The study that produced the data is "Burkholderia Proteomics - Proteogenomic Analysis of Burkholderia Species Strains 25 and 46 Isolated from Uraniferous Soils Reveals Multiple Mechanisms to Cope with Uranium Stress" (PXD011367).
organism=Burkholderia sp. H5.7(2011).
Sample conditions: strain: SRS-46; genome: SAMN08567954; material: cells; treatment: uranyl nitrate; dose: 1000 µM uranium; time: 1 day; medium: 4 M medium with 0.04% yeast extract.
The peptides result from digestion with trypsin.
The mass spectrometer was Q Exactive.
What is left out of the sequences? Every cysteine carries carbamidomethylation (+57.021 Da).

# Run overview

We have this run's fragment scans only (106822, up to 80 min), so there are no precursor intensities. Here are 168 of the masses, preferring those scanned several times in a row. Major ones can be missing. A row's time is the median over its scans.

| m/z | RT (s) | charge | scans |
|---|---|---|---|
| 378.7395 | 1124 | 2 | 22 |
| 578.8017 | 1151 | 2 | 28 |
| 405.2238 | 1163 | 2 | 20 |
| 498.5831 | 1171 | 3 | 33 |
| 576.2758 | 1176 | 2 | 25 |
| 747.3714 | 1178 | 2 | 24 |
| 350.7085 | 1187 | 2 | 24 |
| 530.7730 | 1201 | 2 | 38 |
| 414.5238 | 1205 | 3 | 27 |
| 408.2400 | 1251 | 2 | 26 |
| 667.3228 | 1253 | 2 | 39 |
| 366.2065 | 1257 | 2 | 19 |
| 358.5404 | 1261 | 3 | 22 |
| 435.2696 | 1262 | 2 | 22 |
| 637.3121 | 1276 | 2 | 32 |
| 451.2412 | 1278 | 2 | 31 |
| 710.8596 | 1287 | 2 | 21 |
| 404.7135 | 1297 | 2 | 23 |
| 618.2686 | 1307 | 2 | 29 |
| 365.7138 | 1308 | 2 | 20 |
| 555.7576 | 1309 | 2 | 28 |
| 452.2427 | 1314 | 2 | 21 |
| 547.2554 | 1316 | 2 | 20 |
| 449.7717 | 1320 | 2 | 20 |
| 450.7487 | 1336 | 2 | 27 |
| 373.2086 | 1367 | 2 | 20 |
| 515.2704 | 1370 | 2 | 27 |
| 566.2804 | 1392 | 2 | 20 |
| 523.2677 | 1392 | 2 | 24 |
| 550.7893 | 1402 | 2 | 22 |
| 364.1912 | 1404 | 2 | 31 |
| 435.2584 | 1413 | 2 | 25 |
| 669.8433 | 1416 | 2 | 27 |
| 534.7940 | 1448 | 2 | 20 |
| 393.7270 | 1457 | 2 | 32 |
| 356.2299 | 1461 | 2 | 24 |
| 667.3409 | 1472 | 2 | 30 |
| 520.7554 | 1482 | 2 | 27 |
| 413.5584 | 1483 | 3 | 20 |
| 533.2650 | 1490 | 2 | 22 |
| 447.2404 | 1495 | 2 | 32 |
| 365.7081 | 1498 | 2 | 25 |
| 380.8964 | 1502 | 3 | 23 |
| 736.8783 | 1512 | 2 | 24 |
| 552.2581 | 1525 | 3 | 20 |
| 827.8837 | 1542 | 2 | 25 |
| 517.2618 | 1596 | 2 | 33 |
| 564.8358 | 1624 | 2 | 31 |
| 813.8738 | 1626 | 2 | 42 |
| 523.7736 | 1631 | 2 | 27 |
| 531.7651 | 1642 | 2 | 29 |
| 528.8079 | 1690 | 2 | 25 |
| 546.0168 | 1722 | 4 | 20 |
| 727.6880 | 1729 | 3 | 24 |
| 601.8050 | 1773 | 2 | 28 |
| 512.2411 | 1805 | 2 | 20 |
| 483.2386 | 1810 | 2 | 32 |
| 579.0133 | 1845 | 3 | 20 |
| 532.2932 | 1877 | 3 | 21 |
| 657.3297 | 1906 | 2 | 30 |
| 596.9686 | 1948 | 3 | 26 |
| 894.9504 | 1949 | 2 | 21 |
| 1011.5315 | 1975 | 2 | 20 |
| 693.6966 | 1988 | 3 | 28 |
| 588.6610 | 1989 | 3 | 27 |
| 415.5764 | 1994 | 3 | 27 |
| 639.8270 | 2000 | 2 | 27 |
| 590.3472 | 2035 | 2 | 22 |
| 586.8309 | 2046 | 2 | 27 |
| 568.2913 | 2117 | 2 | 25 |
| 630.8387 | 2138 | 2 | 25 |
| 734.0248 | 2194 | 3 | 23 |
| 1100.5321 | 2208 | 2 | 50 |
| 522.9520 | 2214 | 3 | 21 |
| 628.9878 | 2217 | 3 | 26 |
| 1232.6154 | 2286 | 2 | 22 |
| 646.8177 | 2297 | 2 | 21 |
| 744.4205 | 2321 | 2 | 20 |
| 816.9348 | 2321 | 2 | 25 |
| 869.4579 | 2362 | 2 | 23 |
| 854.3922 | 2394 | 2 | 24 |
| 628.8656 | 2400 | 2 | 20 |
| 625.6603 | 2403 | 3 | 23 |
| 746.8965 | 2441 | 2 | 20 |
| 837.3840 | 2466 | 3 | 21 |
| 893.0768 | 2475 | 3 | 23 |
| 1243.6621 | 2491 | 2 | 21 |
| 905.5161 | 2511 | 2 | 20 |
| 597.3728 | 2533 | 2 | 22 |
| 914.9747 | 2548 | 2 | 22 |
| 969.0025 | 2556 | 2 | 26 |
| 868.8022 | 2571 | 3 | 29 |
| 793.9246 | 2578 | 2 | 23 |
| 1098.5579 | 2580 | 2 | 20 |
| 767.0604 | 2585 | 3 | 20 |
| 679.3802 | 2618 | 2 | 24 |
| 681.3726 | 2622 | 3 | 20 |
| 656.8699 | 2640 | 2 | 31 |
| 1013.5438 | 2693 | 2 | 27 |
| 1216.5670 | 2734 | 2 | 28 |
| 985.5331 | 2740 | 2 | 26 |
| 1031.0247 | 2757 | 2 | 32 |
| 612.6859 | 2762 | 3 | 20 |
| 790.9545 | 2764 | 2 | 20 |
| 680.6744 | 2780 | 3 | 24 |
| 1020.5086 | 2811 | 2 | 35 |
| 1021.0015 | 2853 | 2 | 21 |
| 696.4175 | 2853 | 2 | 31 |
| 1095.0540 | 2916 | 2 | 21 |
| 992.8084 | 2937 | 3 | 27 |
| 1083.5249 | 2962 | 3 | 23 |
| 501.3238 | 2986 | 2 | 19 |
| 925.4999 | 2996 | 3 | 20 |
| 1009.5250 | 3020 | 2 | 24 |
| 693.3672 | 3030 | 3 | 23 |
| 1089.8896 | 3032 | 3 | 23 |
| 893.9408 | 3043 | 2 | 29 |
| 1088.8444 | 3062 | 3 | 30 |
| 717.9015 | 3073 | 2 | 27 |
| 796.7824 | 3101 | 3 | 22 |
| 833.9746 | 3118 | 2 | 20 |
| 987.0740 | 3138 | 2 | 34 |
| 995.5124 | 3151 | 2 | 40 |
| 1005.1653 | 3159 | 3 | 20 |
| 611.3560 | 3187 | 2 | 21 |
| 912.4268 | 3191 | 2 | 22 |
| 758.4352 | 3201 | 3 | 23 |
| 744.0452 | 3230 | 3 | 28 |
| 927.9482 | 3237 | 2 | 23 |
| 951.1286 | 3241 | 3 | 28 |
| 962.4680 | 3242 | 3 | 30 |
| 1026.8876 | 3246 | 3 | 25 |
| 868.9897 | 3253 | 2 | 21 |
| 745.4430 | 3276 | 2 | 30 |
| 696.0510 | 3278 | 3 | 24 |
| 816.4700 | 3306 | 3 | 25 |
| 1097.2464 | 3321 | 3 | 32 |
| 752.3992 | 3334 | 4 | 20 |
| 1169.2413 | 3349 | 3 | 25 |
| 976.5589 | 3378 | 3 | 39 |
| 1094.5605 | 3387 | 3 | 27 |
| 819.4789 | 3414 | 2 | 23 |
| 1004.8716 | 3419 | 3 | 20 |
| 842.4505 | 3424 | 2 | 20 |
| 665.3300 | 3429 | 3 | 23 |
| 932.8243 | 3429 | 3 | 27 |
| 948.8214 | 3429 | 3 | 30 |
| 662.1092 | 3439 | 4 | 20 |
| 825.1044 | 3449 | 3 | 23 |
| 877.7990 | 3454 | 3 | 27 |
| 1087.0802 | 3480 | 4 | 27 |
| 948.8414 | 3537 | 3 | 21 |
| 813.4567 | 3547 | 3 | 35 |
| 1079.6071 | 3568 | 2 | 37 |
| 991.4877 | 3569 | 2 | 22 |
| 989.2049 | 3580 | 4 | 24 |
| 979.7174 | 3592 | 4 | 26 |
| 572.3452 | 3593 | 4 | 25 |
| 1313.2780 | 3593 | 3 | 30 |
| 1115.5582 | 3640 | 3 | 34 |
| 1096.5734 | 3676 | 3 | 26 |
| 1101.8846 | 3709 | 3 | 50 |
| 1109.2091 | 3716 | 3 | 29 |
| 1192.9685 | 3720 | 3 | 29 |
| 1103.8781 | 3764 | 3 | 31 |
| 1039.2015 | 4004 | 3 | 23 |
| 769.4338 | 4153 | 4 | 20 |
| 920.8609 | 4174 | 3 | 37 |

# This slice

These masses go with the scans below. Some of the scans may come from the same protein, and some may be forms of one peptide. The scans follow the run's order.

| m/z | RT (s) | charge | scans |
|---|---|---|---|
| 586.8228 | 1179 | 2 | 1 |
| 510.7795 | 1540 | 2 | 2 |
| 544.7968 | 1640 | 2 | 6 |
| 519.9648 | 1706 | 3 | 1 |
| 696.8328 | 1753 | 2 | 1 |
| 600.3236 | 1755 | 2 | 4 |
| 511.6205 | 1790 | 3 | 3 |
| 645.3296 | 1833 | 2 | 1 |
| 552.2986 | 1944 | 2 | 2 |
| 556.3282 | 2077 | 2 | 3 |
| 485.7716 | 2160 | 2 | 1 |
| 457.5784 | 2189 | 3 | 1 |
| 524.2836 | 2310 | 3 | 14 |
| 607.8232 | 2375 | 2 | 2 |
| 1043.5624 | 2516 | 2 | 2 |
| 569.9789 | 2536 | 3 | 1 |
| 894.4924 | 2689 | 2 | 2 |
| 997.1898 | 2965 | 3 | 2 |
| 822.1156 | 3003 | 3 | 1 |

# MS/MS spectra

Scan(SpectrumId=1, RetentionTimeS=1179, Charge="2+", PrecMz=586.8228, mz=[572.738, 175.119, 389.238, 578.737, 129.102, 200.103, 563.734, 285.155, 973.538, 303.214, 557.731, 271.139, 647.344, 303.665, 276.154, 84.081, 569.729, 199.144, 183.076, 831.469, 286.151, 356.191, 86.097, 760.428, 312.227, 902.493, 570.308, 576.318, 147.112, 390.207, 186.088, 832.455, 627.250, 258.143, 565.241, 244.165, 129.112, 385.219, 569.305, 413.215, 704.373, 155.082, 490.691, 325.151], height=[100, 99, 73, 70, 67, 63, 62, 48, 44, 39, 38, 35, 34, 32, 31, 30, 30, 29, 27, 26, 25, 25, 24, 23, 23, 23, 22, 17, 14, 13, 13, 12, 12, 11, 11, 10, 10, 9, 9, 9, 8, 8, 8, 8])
Explained peaks: {"175.119": "y1 +R", "303.214": "y2 +K", "576.318": "y5 +ASD", "647.344": "y6 +A", "760.428": "y7 +I", "831.469": "y8 +A", "902.493": "y9 +A", "973.538": "y10 +A", "200.103": "b2 +AQ", "271.139": "b3 +A", "413.215": "b5 +AA", "183.076": "b2-17", "325.151": "b4-17", "385.219": "a5", "84.081": "imm. K-17", "86.097": "imm. L/I", "129.112": "imm. R"}
Interpretation: AQAAAIAASDKR - 0.50 or AQAAALAASDKR - 0.50

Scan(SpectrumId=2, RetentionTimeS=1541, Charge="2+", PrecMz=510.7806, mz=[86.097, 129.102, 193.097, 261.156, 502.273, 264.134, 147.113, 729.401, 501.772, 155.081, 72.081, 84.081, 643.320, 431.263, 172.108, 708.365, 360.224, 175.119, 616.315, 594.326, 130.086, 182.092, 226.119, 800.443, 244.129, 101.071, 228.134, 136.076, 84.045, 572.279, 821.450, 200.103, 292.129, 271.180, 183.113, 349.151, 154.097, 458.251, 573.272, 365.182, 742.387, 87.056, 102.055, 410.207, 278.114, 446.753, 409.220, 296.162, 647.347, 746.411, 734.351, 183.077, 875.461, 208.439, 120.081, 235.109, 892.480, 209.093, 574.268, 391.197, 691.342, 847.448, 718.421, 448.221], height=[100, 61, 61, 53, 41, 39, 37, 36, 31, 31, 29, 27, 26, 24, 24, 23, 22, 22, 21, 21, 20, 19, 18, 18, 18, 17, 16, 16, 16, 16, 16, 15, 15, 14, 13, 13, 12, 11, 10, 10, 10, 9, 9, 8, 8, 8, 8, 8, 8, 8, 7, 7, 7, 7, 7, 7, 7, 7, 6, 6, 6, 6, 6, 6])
Explained peaks: {"147.113": "y1 +K", "261.156": "y2 +N", "360.224": "y3 +V", "431.263": "y4 +A", "594.326": "y5 +Y", "708.365": "y6 +N", "821.450": "y7 +L", "892.480": "y8 +A", "446.753": "y8(2+)", "200.103": "b2 +QA", "129.102": "y1-18", "130.086": "y1-17", "244.129": "y2-17", "691.342": "y6-17", "875.461": "y8-17", "182.092": "b2-18", "183.077": "b2-17", "296.162": "b3-17", "409.220": "b4-18", "410.207": "b4-17", "572.279": "b5-18", "573.272": "b5-17", "643.320": "b6-18", "742.387": "b7-18", "101.071": "a1", "172.108": "a2", "501.772": "precursor-18(2+)", "228.134": "internal LN", "235.109": "internal YA", "278.114": "internal NY", "349.151": "internal NYA", "391.197": "internal LNY", "448.221": "internal NYAV", "72.081": "imm. V", "84.045": "imm. Q-17", "84.081": "imm. K-17", "86.097": "imm. L/I", "87.056": "imm. N", "136.076": "imm. Y"}
Interpretation: QALNYAVNK - 0.99

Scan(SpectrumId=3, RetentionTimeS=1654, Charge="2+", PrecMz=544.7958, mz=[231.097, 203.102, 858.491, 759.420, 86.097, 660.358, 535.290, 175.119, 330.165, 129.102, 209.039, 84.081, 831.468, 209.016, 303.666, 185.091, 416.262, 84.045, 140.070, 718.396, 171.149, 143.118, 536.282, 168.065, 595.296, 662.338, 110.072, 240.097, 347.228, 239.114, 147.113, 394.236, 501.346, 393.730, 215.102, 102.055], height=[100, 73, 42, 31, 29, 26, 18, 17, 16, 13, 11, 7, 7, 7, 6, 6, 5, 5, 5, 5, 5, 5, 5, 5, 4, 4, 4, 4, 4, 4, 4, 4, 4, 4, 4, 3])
Explained peaks: {"147.113": "y1 +K", "347.228": "y3 +TV", "660.358": "y6 +DPT", "759.420": "y7 +V", "858.491": "y8 +V", "231.097": "b2 +TE", "330.165": "b3 +V", "129.102": "y1-18", "203.102": "a2", "536.282": "precursor-17(2+)", "215.102": "internal VD", "84.045": "imm. E-18", "84.081": "imm. K-17", "102.055": "imm. E"}
Interpretation: TEVVDPTTVK - 0.99

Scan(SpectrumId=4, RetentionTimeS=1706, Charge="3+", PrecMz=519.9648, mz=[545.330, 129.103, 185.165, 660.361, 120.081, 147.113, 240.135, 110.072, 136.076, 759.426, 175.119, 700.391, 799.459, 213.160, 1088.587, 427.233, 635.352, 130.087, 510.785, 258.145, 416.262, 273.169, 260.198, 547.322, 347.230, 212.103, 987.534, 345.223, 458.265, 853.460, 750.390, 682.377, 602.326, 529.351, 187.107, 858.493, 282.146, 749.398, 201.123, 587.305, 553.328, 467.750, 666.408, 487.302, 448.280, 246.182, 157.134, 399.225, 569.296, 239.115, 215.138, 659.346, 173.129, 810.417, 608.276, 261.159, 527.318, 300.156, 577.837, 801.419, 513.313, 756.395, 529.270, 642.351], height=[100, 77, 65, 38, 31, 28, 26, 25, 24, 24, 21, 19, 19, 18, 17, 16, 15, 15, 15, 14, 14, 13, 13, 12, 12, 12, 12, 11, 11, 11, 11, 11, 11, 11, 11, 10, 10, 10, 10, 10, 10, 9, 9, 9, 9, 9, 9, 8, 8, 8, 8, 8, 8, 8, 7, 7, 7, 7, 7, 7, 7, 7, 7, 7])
Against scan 3, the neutral mass is about 469.30 Da heavier. Recurring here: scan 3's y1, y3, y6, y7 and y8. Moved by the same mass: that scan's b2 to 700.391 (b6 here), b3 to 799.459 (b7 here).
Explained peaks: {"147.113": "y1 +K", "246.182": "y2 +V", "347.230": "y3 +T", "448.280": "y4 +T", "545.330": "y5 +P", "273.169": "y5(2+)", "660.361": "y6 +D", "759.426": "y7 +V", "858.493": "y8 +V", "987.534": "y9 +E", "1088.587": "y10 +T", "213.160": "b2 +VI", "700.391": "b6", "799.459": "b7 +V", "129.103": "y1-18", "130.087": "y1-17", "527.318": "y5-18", "642.351": "y6-18", "682.377": "b6-18", "185.165": "a2", "173.129": "internal TV-28", "201.123": "internal TV", "240.135": "internal EK-18", "258.145": "internal EK", "282.146": "internal PTT-18", "300.156": "internal PTT", "399.225": "internal PTTV", "458.265": "internal KTEV"}
Interpretation: VIEKTEVVDPTTVK - 0.99

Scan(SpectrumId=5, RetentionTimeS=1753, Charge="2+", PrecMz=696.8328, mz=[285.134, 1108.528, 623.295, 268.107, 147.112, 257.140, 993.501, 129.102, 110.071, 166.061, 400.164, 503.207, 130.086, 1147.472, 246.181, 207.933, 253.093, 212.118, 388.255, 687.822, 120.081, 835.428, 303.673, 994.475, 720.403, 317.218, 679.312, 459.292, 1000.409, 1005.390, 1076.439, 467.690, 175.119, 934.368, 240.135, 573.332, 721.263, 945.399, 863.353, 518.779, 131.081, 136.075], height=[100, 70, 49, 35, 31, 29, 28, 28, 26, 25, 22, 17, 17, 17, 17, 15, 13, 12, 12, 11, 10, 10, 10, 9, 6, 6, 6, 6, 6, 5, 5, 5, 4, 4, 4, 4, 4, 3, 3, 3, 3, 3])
Explained peaks: {"147.112": "y1 +K", "246.181": "y2 +V", "317.218": "y3 +A", "388.255": "y4 +A", "459.292": "y5 +A", "573.332": "y6 +N", "720.403": "y7 +F", "835.428": "y8 +D", "993.501": "y10 +GT", "1108.528": "y11 +D", "623.295": "y12(2+) +H", "285.134": "b2 +FH", "400.164": "b3 +D", "934.368": "b8", "467.690": "b8(2+)", "503.207": "b9(2+) +A", "1076.439": "b10 +A", "1147.472": "b11 +A", "129.102": "y1-18", "130.086": "y1-17", "257.140": "a2", "687.822": "precursor-18(2+)", "253.093": "internal HD", "110.071": "imm. H", "120.081": "imm. F"}
Interpretation: FHDGTDFNAAAVK - 0.99

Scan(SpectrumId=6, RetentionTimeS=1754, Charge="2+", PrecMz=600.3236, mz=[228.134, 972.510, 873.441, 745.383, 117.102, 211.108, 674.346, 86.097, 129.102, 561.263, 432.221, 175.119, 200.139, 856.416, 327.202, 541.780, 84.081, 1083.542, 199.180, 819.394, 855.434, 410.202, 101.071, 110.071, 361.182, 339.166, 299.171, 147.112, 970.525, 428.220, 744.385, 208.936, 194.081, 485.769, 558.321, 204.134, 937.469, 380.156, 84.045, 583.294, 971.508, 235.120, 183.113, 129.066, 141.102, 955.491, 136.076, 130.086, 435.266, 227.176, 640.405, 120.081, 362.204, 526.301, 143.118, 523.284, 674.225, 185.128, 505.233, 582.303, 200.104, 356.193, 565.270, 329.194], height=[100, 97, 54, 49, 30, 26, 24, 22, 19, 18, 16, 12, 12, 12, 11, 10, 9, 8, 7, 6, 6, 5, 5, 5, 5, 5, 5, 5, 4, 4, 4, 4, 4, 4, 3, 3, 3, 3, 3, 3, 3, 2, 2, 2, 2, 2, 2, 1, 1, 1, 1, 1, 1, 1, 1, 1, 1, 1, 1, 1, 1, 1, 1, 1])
Explained peaks: {"175.119": "y1 +R", "361.182": "y3 +GE", "432.221": "y4 +A", "561.263": "y5 +E", "674.346": "y6 +L", "745.383": "y7 +A", "873.441": "y8 +Q", "972.510": "y9 +V", "228.134": "b2 +VQ", "327.202": "b3 +V", "526.301": "b5 +QA", "855.434": "y8-18", "856.416": "y8-17", "428.220": "y8-18(2+)", "955.491": "y9-17", "1083.542": "y10-17", "541.780": "y10-18(2+)", "211.108": "b2-17", "200.139": "a2", "129.066": "internal AG", "185.128": "internal AL", "200.104": "internal QA", "299.171": "internal VQA", "356.193": "internal QVQ", "84.045": "imm. E-18", "86.097": "imm. L/I", "101.071": "imm. Q"}
Interpretation: VQVQALEAGER - 0.99

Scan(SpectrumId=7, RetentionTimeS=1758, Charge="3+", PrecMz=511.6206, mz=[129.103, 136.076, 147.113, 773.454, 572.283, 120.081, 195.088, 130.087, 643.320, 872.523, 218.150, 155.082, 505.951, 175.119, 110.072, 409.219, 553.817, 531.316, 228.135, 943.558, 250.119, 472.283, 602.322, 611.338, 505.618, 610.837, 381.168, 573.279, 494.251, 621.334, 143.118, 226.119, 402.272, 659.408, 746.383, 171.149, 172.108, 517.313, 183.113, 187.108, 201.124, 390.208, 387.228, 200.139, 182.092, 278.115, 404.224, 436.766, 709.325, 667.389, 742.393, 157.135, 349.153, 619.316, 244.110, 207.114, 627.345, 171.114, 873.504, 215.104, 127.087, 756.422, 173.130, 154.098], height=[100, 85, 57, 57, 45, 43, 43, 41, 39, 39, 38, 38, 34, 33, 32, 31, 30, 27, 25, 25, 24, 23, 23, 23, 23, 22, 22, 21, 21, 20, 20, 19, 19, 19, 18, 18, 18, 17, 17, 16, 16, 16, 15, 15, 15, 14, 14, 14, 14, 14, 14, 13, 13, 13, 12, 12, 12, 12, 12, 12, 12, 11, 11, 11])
Against scan 2, the neutral mass is about 512.29 Da heavier. Recurring here: that scan's y1. Moved by the same mass: that scan's y2 to 773.454 (y7 here), y3 to 872.523 (y8 here), y4 to 943.558 (y9 here).
Explained peaks: {"147.113": "y1 +K", "218.150": "y2 +A", "402.272": "y4 +AL", "531.316": "y5 +E", "659.408": "y6 +K", "773.454": "y7 +N", "387.228": "y7(2+)", "872.523": "y8 +V", "436.766": "y8(2+)", "943.558": "y9 +A", "472.283": "y9(2+)", "553.817": "y10(2+) +Y", "610.837": "y11(2+) +N", "129.103": "y1-18", "130.087": "y1-17", "200.139": "y2-18", "201.124": "y2-17", "756.422": "y7-17", "602.322": "y11-17(2+)", "182.092": "b2-18", "409.219": "b4-18", "572.283": "b5-18", "643.320": "b6-18", "742.393": "b7-18", "172.108": "a2", "505.618": "precursor-18(3+)", "143.118": "internal AV-28", "171.114": "internal AV", "228.135": "internal LN", "250.119": "internal NY-28", "278.115": "internal NY", "349.153": "internal NYA", "136.076": "imm. Y", "505.951": "precursor-18(3+)+i", "611.338": "y11(2+)+i"}
Interpretation: QALNYAVNKEALAK - 0.99

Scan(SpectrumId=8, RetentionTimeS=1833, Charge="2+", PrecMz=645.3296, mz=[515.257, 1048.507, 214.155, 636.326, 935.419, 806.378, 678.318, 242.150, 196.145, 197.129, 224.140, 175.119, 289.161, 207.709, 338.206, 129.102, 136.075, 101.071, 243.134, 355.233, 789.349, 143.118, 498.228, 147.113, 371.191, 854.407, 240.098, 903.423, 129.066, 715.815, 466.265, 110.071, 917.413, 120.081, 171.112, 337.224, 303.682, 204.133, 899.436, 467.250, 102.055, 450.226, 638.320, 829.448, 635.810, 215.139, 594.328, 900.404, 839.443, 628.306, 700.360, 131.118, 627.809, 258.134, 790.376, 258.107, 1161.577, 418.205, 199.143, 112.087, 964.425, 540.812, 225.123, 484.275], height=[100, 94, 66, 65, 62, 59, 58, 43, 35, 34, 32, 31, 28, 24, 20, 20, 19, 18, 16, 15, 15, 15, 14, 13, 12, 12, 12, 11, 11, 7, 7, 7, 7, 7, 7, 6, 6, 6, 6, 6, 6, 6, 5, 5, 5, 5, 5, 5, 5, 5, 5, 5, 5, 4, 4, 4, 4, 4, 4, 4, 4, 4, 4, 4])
Explained peaks: {"175.119": "y1 +R", "289.161": "y2 +N", "418.205": "y3 +E", "515.257": "y4 +P", "678.318": "y5 +Y", "806.378": "y6 +Q", "935.419": "y7 +E", "1048.507": "y8 +L", "1161.577": "y9 +L", "242.150": "b2 +QL", "355.233": "b3 +L", "484.275": "b4 +E", "498.228": "y4-17", "789.349": "y6-17", "917.413": "y7-18", "224.140": "b2-18", "225.123": "b2-17", "337.224": "b3-18", "338.206": "b3-17", "466.265": "b4-18", "467.250": "b4-17", "594.328": "b5-18", "101.071": "a1", "214.155": "a2", "636.326": "precursor-18(2+)", "215.139": "internal LE-28", "240.098": "internal EQ-18", "243.134": "internal LE", "258.107": "internal EQ", "371.191": "internal LEQ", "102.055": "imm. E", "112.087": "imm. R-17", "136.075": "imm. Y"}
Interpretation: QLLEQYPENR - 0.99

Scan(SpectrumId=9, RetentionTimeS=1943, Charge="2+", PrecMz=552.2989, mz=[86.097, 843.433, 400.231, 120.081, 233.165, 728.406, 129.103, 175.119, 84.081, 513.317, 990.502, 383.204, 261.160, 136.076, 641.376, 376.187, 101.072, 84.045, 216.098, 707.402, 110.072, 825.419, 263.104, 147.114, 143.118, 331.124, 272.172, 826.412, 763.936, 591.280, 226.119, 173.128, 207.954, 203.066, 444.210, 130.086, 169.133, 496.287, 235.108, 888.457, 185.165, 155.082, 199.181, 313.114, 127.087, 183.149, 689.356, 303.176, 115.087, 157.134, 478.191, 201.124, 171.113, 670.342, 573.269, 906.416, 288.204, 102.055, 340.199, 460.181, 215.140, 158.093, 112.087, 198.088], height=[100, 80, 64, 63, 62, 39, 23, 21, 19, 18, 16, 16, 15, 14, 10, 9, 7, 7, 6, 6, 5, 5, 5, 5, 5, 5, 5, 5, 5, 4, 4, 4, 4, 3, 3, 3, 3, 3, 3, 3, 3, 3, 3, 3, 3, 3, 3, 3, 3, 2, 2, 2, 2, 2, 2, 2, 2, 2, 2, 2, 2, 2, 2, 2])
Explained peaks: {"175.119": "y1 +R", "303.176": "y2 +Q", "400.231": "y3 +P", "513.317": "y4 +I", "641.376": "y5 +Q", "728.406": "y6 +S", "843.433": "y7 +D", "990.502": "y8 +F", "261.160": "b2 +LF", "376.187": "b3 +D", "591.280": "b5 +SQ", "158.093": "y1-17", "383.204": "y3-17", "496.287": "y4-17", "825.419": "y7-18", "826.412": "y7-17", "573.269": "b5-18", "233.165": "a2", "198.088": "internal SQ-18", "203.066": "internal DS", "216.098": "internal SQ", "226.119": "internal PQ", "235.108": "internal FD-28", "263.104": "internal FD", "313.114": "internal DSQ-18", "331.124": "internal DSQ", "444.210": "internal DSQI", "478.191": "internal FDSQ", "84.045": "imm. Q-17", "86.097": "imm. L/I", "101.072": "imm. Q", "112.087": "imm. R-17", "120.081": "imm. F"}
Interpretation: LFDSQIPQR - 0.99

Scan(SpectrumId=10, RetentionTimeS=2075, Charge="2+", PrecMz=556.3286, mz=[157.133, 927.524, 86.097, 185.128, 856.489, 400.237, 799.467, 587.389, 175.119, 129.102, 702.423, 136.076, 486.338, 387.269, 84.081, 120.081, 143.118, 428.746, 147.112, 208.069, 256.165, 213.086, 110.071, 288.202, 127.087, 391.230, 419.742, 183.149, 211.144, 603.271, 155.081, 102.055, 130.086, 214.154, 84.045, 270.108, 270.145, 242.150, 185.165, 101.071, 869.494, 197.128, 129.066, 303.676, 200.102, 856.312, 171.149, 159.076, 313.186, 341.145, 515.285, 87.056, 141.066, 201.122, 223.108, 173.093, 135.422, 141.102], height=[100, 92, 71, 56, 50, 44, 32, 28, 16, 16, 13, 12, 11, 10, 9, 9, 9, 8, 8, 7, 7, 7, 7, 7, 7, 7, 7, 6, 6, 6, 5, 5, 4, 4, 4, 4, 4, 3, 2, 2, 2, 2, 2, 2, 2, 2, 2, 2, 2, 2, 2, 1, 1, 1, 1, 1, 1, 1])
Explained peaks: {"175.119": "y1 +R", "288.202": "y2 +L", "387.269": "y3 +V", "486.338": "y4 +V", "587.389": "y5 +T", "799.467": "y7 +PD", "400.237": "y7(2+)", "856.489": "y8 +G", "428.746": "y8(2+)", "927.524": "y9 +A", "185.128": "b2 +AI", "256.165": "b3 +A", "313.186": "b4 +G", "391.230": "y7-18(2+)", "419.742": "y8-18(2+)", "157.133": "a2", "101.071": "internal AG-28", "127.087": "internal GP-28", "129.066": "internal AG", "155.081": "internal GP", "201.122": "internal TV", "213.086": "internal PD", "242.150": "internal IAG", "270.108": "internal GPD", "341.145": "internal AGPD", "86.097": "imm. L/I"}
Interpretation: AIAGPDTVVLR - 0.99

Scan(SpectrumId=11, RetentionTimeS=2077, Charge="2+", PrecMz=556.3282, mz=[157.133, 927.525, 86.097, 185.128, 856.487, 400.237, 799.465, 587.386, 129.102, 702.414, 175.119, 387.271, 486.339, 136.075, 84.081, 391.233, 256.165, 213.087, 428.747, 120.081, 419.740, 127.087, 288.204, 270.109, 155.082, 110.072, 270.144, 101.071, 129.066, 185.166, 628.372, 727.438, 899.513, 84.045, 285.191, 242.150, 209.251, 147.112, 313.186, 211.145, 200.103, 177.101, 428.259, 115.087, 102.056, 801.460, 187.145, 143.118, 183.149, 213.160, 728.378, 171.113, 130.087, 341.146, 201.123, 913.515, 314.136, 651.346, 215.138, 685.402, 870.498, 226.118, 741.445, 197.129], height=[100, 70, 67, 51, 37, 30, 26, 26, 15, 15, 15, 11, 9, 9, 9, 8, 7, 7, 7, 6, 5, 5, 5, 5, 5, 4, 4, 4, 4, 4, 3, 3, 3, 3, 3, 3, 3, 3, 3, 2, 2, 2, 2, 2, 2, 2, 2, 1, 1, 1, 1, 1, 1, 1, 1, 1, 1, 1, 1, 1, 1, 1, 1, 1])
Same precursor as scan 10 and at about the same time. The peaks in common include that scan's y3, y4, y5, y7, y7(2+), y8, y8(2+) and y9.
Explained peaks: {"175.119": "y1 +R", "288.204": "y2 +L", "387.271": "y3 +V", "486.339": "y4 +V", "587.386": "y5 +T", "702.414": "y6 +D", "799.465": "y7 +P", "400.237": "y7(2+)", "856.487": "y8 +G", "428.747": "y8(2+)", "927.525": "y9 +A", "185.128": "b2 +AI", "256.165": "b3 +A", "313.186": "b4 +G", "285.191": "y5-18(2+)", "391.233": "y7-18(2+)", "419.740": "y8-18(2+)", "157.133": "a2", "101.071": "internal AG-28", "127.087": "internal GP-28", "129.066": "internal AG", "155.082": "internal GP", "185.166": "internal VL-28", "201.123": "internal TV", "213.087": "internal PD", "213.160": "internal VL", "226.118": "internal AGP", "242.150": "internal IAG", "270.109": "internal GPD", "314.136": "internal PDT", "341.146": "internal AGPD", "86.097": "imm. L/I"}
Interpretation: AIAGPDTVVLR - 0.99

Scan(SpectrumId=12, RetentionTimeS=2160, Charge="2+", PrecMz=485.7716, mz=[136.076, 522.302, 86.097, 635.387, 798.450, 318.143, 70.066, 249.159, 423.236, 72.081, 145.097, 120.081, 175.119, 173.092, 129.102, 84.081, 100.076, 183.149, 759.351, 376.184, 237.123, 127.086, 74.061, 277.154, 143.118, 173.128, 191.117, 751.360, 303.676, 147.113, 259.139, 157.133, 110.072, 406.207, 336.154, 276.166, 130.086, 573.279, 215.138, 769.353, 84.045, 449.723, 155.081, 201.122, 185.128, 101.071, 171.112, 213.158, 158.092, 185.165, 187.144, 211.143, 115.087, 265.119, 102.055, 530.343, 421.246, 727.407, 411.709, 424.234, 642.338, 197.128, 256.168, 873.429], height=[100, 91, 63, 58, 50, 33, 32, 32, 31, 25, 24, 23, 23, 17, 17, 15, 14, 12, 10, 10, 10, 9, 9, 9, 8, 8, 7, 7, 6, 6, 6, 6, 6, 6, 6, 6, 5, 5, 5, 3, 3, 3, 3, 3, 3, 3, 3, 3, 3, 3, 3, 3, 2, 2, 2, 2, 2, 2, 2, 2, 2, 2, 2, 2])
Explained peaks: {"175.119": "y1 +R", "276.166": "y2 +T", "423.236": "y3 +F", "522.302": "y4 +V", "635.387": "y5 +I", "798.450": "y6 +Y", "173.092": "b2 +AT", "336.154": "b3 +Y", "158.092": "y1-17", "259.139": "y2-17", "406.207": "y3-17", "155.081": "b2-18", "318.143": "b3-18", "145.097": "a2", "185.165": "internal IV-28", "213.158": "internal IV", "237.123": "internal TY-28", "249.159": "internal YI-28", "265.119": "internal TY", "277.154": "internal YI", "72.081": "imm. V", "74.061": "imm. T", "86.097": "imm. L/I", "120.081": "imm. F", "136.076": "imm. Y"}
Interpretation: ATYIVFTR - 0.99

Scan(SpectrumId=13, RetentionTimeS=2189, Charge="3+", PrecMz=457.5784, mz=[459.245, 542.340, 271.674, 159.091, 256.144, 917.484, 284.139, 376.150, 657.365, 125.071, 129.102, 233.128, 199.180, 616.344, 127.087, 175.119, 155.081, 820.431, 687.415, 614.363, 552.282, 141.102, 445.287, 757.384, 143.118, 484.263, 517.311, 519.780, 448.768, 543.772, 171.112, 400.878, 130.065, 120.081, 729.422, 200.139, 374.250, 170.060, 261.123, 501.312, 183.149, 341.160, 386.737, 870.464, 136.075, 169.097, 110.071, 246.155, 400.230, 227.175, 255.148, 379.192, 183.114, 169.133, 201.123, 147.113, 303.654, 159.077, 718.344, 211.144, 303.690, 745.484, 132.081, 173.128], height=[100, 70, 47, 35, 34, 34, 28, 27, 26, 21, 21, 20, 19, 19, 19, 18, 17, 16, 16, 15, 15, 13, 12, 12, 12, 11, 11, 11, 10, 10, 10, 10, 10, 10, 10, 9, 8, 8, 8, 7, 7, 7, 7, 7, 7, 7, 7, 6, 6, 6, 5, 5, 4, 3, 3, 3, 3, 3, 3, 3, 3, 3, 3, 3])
Explained peaks: {"175.119": "y1 +R", "246.155": "y2 +A", "374.250": "y3 +K", "445.287": "y4 +A", "542.340": "y5 +P", "271.674": "y5(2+)", "657.365": "y6 +D", "820.431": "y7 +Y", "917.484": "y8 +P", "459.245": "y8(2+)", "552.282": "y9(2+) +W", "400.878": "y10(3+) +P", "171.112": "b2 +LG", "543.772": "y9-17(2+)", "143.118": "a2", "127.087": "internal GP-28", "141.102": "internal PA-28", "155.081": "internal GP", "169.097": "internal PA", "200.139": "internal AK", "233.128": "internal PY-28", "256.144": "internal PW-28", "261.123": "internal PY", "284.139": "internal PW", "341.160": "internal GPW", "376.150": "internal PYD", "136.075": "imm. Y", "159.091": "imm. W"}
Interpretation: LGPWPYDPAKAR - 0.99

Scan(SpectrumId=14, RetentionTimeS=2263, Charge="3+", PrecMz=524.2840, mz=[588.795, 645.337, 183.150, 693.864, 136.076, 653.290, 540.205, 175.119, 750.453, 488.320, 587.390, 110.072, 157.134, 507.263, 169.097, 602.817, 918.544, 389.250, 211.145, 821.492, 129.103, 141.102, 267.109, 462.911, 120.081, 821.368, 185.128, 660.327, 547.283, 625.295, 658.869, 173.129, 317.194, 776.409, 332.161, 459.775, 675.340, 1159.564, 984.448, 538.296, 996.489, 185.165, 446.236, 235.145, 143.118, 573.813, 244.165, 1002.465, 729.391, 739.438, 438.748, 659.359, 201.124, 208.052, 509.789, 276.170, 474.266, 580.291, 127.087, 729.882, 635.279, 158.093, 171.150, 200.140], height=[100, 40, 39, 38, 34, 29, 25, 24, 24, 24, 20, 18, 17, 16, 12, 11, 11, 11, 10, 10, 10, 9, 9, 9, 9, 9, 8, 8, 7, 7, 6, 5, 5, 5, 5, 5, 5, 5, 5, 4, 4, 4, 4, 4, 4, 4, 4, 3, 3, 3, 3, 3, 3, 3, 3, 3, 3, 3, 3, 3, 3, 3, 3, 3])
Explained peaks: {"175.119": "y1 +R", "276.170": "y2 +T", "389.250": "y3 +L", "488.320": "y4 +V", "587.390": "y5 +V", "750.453": "y6 +Y", "821.492": "y7 +A", "918.544": "y8 +P", "459.775": "y8(2+)", "267.109": "b2 +HE", "540.205": "b5 +SGE", "653.290": "b6 +I", "984.448": "b9 +PAY", "158.093": "y1-17", "635.279": "b6-18", "625.295": "a6", "332.161": "internal PAY", "110.072": "imm. H", "136.076": "imm. Y"}
Interpretation: HESGEIPAYVVLTR - 0.99

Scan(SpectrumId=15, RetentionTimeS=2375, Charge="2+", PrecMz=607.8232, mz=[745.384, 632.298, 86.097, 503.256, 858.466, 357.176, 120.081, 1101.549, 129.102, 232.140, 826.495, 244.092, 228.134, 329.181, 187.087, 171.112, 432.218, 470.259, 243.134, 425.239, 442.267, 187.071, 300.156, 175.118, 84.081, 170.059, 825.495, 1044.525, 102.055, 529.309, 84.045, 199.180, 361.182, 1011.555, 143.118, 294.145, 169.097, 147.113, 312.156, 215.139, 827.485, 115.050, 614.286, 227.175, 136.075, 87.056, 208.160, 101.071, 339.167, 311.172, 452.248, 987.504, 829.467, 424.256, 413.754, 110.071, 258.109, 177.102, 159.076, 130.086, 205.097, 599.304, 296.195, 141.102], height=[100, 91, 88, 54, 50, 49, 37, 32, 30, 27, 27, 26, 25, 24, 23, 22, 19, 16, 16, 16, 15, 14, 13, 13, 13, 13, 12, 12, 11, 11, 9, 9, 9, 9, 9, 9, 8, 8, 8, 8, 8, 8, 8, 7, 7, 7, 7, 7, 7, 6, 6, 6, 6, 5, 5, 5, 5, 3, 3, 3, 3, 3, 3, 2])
Explained peaks: {"175.118": "y1 +R", "432.218": "y3 +QE", "632.298": "y5 +AE", "745.384": "y6 +I", "187.071": "b2 +DA", "300.156": "b3 +L", "470.259": "b5 +VA", "614.286": "y5-18", "452.248": "b5-18", "159.076": "a2", "442.267": "a5", "599.304": "precursor-17(2+)", "84.045": "imm. E-18", "86.097": "imm. L/I", "101.071": "imm. Q", "102.055": "imm. E"}
Interpretation: DALVAIAEQER - 0.75 or something else - 0.25

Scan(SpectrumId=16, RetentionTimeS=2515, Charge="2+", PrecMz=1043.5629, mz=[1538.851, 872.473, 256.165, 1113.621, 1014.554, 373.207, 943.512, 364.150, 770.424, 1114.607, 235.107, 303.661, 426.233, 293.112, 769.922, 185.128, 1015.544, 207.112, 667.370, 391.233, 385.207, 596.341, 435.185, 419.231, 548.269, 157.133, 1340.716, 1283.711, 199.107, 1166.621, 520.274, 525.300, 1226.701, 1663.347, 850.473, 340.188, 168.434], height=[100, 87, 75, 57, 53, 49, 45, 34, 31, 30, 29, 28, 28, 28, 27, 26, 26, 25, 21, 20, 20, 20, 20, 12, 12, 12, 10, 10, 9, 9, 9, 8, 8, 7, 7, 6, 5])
Explained peaks: {"373.207": "y3 +PEK", "872.473": "y8", "943.512": "y9 +A", "1014.554": "y10 +A", "1113.621": "y11 +V", "1226.701": "y12 +I", "1283.711": "y13 +G", "1340.716": "y14 +G", "1538.851": "y16 +PT", "769.922": "y16(2+)", "185.128": "b2 +AL", "256.165": "b3 +A", "419.231": "b4 +Y", "548.269": "b5 +E", "157.133": "a2", "391.233": "a4", "520.274": "a5", "199.107": "internal PT", "207.112": "internal AY-28", "235.107": "internal AY", "293.112": "internal YE", "340.188": "internal LPE", "364.150": "internal AYE", "426.233": "internal PTGGI", "525.300": "internal PTGGIV", "770.424": "y16(2+)+i"}
Interpretation: ALAYEPTGGIVAAPTTSLPEK - 0.99

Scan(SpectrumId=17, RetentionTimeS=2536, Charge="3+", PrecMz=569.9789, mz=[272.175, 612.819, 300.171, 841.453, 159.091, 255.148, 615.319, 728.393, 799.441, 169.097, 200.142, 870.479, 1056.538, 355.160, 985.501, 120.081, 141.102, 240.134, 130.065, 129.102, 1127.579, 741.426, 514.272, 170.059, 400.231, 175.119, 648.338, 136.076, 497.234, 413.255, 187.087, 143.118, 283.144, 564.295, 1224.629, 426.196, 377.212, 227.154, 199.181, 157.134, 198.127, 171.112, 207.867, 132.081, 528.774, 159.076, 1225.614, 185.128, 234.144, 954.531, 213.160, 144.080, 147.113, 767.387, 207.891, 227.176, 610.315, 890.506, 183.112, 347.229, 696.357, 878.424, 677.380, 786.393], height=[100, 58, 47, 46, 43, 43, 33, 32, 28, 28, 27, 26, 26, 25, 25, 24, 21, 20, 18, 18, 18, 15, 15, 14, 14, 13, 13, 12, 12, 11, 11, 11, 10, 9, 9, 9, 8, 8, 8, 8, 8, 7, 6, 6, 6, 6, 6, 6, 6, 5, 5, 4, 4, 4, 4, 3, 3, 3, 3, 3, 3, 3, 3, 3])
Explained peaks: {"175.119": "y1 +R", "377.212": "y3 +TT", "514.272": "y4 +H", "615.319": "y5 +T", "799.441": "y7 +AI", "870.479": "y8 +A", "985.501": "y9 +D", "1056.538": "y10 +A", "528.774": "y10(2+)", "1127.579": "y11 +A", "564.295": "y11(2+)", "1224.629": "y12 +P", "612.819": "y12(2+)", "648.338": "y13(2+) +A", "300.171": "b2 +WL", "413.255": "b3 +L", "272.175": "a2", "141.102": "internal AP-28", "157.134": "internal LA-28", "169.097": "internal AP", "185.128": "internal LA", "199.181": "internal LL-28", "227.176": "internal LL", "240.134": "internal APA", "355.160": "internal PAAD", "426.196": "internal PAADA", "497.234": "internal PAADAA", "159.091": "imm. W"}
Interpretation: WLLAPAADAAITHTTR - 0.95

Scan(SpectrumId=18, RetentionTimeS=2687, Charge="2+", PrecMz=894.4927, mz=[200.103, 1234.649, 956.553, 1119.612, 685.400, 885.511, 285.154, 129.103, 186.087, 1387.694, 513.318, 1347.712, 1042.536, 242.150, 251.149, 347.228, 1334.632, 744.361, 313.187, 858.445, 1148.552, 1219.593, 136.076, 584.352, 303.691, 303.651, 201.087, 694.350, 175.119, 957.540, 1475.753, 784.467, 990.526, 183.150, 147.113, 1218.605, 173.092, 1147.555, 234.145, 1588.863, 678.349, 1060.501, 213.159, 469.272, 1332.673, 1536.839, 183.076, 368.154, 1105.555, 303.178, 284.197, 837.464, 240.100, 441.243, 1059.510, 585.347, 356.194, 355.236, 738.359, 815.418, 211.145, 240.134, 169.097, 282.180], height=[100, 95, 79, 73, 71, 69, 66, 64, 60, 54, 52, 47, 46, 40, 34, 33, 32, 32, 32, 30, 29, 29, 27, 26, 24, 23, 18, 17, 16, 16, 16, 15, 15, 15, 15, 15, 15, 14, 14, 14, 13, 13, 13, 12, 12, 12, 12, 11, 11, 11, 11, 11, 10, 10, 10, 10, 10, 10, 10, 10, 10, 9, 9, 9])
Explained peaks: {"175.119": "y1 +R", "303.178": "y3 +AG", "513.318": "y5 +PI", "584.352": "y6 +A", "685.400": "y7 +T", "784.467": "y8 +V", "885.511": "y9 +T", "956.553": "y10 +A", "1119.612": "y11 +Y", "1234.649": "y12 +D", "1347.712": "y13 +L", "1588.863": "y15 +LQ", "200.103": "b2 +AQ", "313.187": "b3 +L", "441.243": "b4 +Q", "183.076": "b2-17", "169.097": "internal AP", "173.092": "internal AT", "183.150": "internal PI-28", "211.145": "internal PI", "242.150": "internal QL", "282.180": "internal API", "355.236": "internal LQL", "136.076": "imm. Y"}
Interpretation: AQLQLDYATVTAPIAGR - 0.99

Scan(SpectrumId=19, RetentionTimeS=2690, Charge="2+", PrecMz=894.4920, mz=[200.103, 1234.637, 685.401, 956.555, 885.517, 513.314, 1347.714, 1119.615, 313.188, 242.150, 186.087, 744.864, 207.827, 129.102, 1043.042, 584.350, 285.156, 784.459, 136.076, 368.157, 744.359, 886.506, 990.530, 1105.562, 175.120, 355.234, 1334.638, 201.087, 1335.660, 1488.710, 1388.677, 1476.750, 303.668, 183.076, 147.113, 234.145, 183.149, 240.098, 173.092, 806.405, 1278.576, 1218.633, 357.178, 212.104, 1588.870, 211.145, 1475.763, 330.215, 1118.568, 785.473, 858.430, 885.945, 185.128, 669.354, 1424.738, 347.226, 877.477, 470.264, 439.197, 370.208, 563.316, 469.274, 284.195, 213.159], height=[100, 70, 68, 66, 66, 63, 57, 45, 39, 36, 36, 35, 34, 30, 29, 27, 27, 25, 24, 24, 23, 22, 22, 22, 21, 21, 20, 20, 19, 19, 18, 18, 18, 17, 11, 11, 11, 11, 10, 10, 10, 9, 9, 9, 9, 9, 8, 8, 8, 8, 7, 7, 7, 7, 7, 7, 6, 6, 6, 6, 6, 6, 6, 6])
The same precursor as scan 18 and at about the same time. Recurring here: scan 18's y7, y8, y9, y10, y11, y12, y13 and y15.
Explained peaks: {"175.120": "y1 +R", "513.314": "y5", "584.350": "y6 +A", "685.401": "y7 +T", "784.459": "y8 +V", "885.517": "y9 +T", "956.555": "y10 +A", "1119.615": "y11 +Y", "1234.637": "y12 +D", "1347.714": "y13 +L", "1475.763": "y14 +Q", "1588.870": "y15 +L", "200.103": "b2 +AQ", "313.188": "b3 +L", "669.354": "b6 +QLD", "470.264": "y10-17(2+)", "183.076": "b2-17", "173.092": "internal AT", "183.149": "internal PI-28", "185.128": "internal IA", "211.145": "internal PI", "242.150": "internal QL", "355.234": "internal LQL", "357.178": "internal QLD", "370.208": "internal QLQ", "136.076": "imm. Y"}
Interpretation: AQLQLDYATVTAPIAGR - 0.99

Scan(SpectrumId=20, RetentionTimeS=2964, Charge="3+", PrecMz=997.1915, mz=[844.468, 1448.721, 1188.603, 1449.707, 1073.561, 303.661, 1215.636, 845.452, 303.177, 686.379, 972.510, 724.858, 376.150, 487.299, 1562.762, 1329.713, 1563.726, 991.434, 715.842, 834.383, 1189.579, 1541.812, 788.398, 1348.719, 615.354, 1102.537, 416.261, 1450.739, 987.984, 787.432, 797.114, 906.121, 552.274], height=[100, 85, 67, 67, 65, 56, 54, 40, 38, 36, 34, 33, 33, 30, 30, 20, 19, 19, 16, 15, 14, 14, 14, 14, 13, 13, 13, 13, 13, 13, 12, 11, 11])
Explained peaks: {"303.177": "y2 +QR", "416.261": "y3 +I", "487.299": "y4 +A", "615.354": "y5 +Q", "787.432": "y7 +TA", "844.468": "y8 +G", "972.510": "y9 +Q", "1073.561": "y10 +T", "1188.603": "y11 +D", "1448.721": "y13 +PY", "724.858": "y13(2+)", "1562.762": "y14 +N", "788.398": "b8", "1102.537": "b11 +K(fo)SA", "1215.636": "b12 +L", "1541.812": "b15 +LVN", "715.842": "y13-18(2+)", "1348.719": "y25-18(2+)", "376.150": "internal PYD"}
Interpretation: FAGAAEQLK(fo)SALLVNPYDTQGTAQAIQR - 0.65 or FAGAAEQLKS(fo)ALLVNPYDTQGTAQAIQR - 0.20 or something else - 0.15

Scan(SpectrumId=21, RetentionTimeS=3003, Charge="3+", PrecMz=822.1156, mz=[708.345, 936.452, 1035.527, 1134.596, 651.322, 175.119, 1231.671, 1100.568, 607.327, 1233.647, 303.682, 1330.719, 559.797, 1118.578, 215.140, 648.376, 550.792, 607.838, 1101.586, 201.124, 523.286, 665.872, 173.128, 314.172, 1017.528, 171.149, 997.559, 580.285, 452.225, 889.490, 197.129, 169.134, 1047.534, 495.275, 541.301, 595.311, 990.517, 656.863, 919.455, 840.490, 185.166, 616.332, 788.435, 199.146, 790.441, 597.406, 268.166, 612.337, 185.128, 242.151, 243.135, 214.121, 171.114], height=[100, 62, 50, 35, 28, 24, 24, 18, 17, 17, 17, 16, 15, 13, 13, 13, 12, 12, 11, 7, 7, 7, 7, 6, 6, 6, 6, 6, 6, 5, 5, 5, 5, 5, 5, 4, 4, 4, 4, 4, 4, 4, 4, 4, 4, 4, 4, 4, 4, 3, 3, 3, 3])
Explained peaks: {"175.119": "y1 +R", "452.225": "y3 +NY", "580.285": "y4 +Q", "651.322": "y5 +A", "708.345": "y6 +G", "936.452": "y8 +DI", "1035.527": "y9 +V", "1134.596": "y10 +V", "1233.647": "y11 +V", "243.135": "b2 +EL", "314.172": "b3 +A", "541.301": "b5 +NL", "612.337": "b6 +A", "1017.528": "b9 +NKY", "1118.578": "b10 +T", "559.797": "b10(2+)", "1231.671": "b11 +L", "616.332": "b11(2+)", "1330.719": "b12 +V", "665.872": "b12(2+)", "523.286": "b5-18", "595.311": "b6-17", "1100.568": "b10-18", "550.792": "b10-18(2+)", "607.327": "b11-18(2+)", "656.863": "b12-18(2+)", "215.140": "a2", "171.114": "internal IG", "171.149": "internal VV-28", "185.128": "internal LA", "199.146": "internal VV", "242.151": "internal IGA"}
Interpretation: ELANLANKYTLVVVDIGAQNYR - 0.99

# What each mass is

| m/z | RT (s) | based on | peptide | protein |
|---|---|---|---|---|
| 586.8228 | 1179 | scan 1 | AQAAAIAASDKR (I or L uncertain) | Efflux transporter periplasmic adaptor subunit (A0A2S8J0C3) |
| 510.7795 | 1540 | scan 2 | QALNYAVNK | Glutathione-binding protein GsiB (A0AA88YXM1) |
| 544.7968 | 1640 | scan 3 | TEVVDPTTVK | Glutathione-binding protein GsiB (A0AA88YXM1) |
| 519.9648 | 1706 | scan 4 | VIEKTEVVDPTTVK | Glutathione-binding protein GsiB (A0AA88YXM1) |
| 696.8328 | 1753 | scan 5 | FHDGTDFNAAAVK | Glutathione-binding protein GsiB (A0AA88YXM1) |
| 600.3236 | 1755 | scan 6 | VQVQALEAGER | Glutathione-binding protein GsiB (A0AA88YXM1) |
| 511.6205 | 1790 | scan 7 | QALNYAVNKEALAK | Glutathione-binding protein GsiB (A0AA88YXM1) |
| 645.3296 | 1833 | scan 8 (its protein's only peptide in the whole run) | QLLEQYPENR | Trehalose-6-phosphate synthase (A0A124RUP3) (rests on one peptide) |
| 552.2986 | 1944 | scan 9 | LFDSQIPQR | Chromosome partitioning protein (A0AAX2RCJ9) |
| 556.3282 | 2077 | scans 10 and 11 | AIAGPDTVVLR | Trehalase (A0AA88Z4H7) |
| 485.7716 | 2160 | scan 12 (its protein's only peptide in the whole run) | ATYIVFTR | DUF1330 domain-containing protein (A0AA89CFZ6) (rests on one peptide) |
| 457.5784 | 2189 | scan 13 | LGPWPYDPAKAR | a variant or close relative of Glutathione-binding protein GsiB (A0AA88YXM1) |
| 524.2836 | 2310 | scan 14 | HESGEIPAYVVLTR | Chromosome partitioning protein (A0AAX2RCJ9) |
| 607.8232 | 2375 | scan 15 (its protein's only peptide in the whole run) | DALVAIAEQER (uncertain) | Alanine racemase (A0A2S8J434), if the peptide is right (rests on one peptide) |
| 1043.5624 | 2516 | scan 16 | ALAYEPTGGIVAAPTTSLPEK | Trehalase (A0AA88Z4H7) |
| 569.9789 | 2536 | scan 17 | WLLAPAADAAITHTTR | Trehalase (A0AA88Z4H7) |
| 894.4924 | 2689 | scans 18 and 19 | AQLQLDYATVTAPIAGR | Efflux transporter periplasmic adaptor subunit (A0A2S8J0C3) |
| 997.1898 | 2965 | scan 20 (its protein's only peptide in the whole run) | FAGAAEQLK(fo)SALLVNPYDTQGTAQAIQR (site uncertain) | Trehalose-6-phosphate synthase (A0A124RUP3) (rests on one peptide) |
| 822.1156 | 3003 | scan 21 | ELANLANKYTLVVVDIGAQNYR | Chromosome partitioning protein (A0AAX2RCJ9) |

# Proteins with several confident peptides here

- Scans 1, 18 and 19: 2 peptides of Efflux transporter periplasmic adaptor subunit (C5615_07150, A0A2S8J0C3, Burkholderia cepacia). These scans cover residues 118-129 and 170-186 of its 401 residues.
- Scans 2, 3, 4, 5, 6, 7 and 13: 7 peptides of Glutathione-binding protein GsiB (DM43_1087, A0AA88YXM1, Burkholderia cepacia) or of its close relatives.
- Scans 8 and 20: 2 peptides of Trehalose-6-phosphate synthase (WS90_20955, A0A124RUP3, Burkholderia cepacia). These scans cover residues 284-293 and 393-420 of its 468 residues.
- Scans 9, 14 and 21: 3 peptides of Chromosome partitioning protein (E3D37_44380, A0AAX2RCJ9, Burkholderia cepacia). These scans cover residues 71-92, 132-145 and 169-177 of its 223 residues.
- Scans 10, 11, 16 and 17: 3 peptides of Trehalase (DM43_5136, A0AA88Z4H7, Burkholderia cepacia). These scans cover residues 52-67, 143-153 and 233-253 of its 609 residues.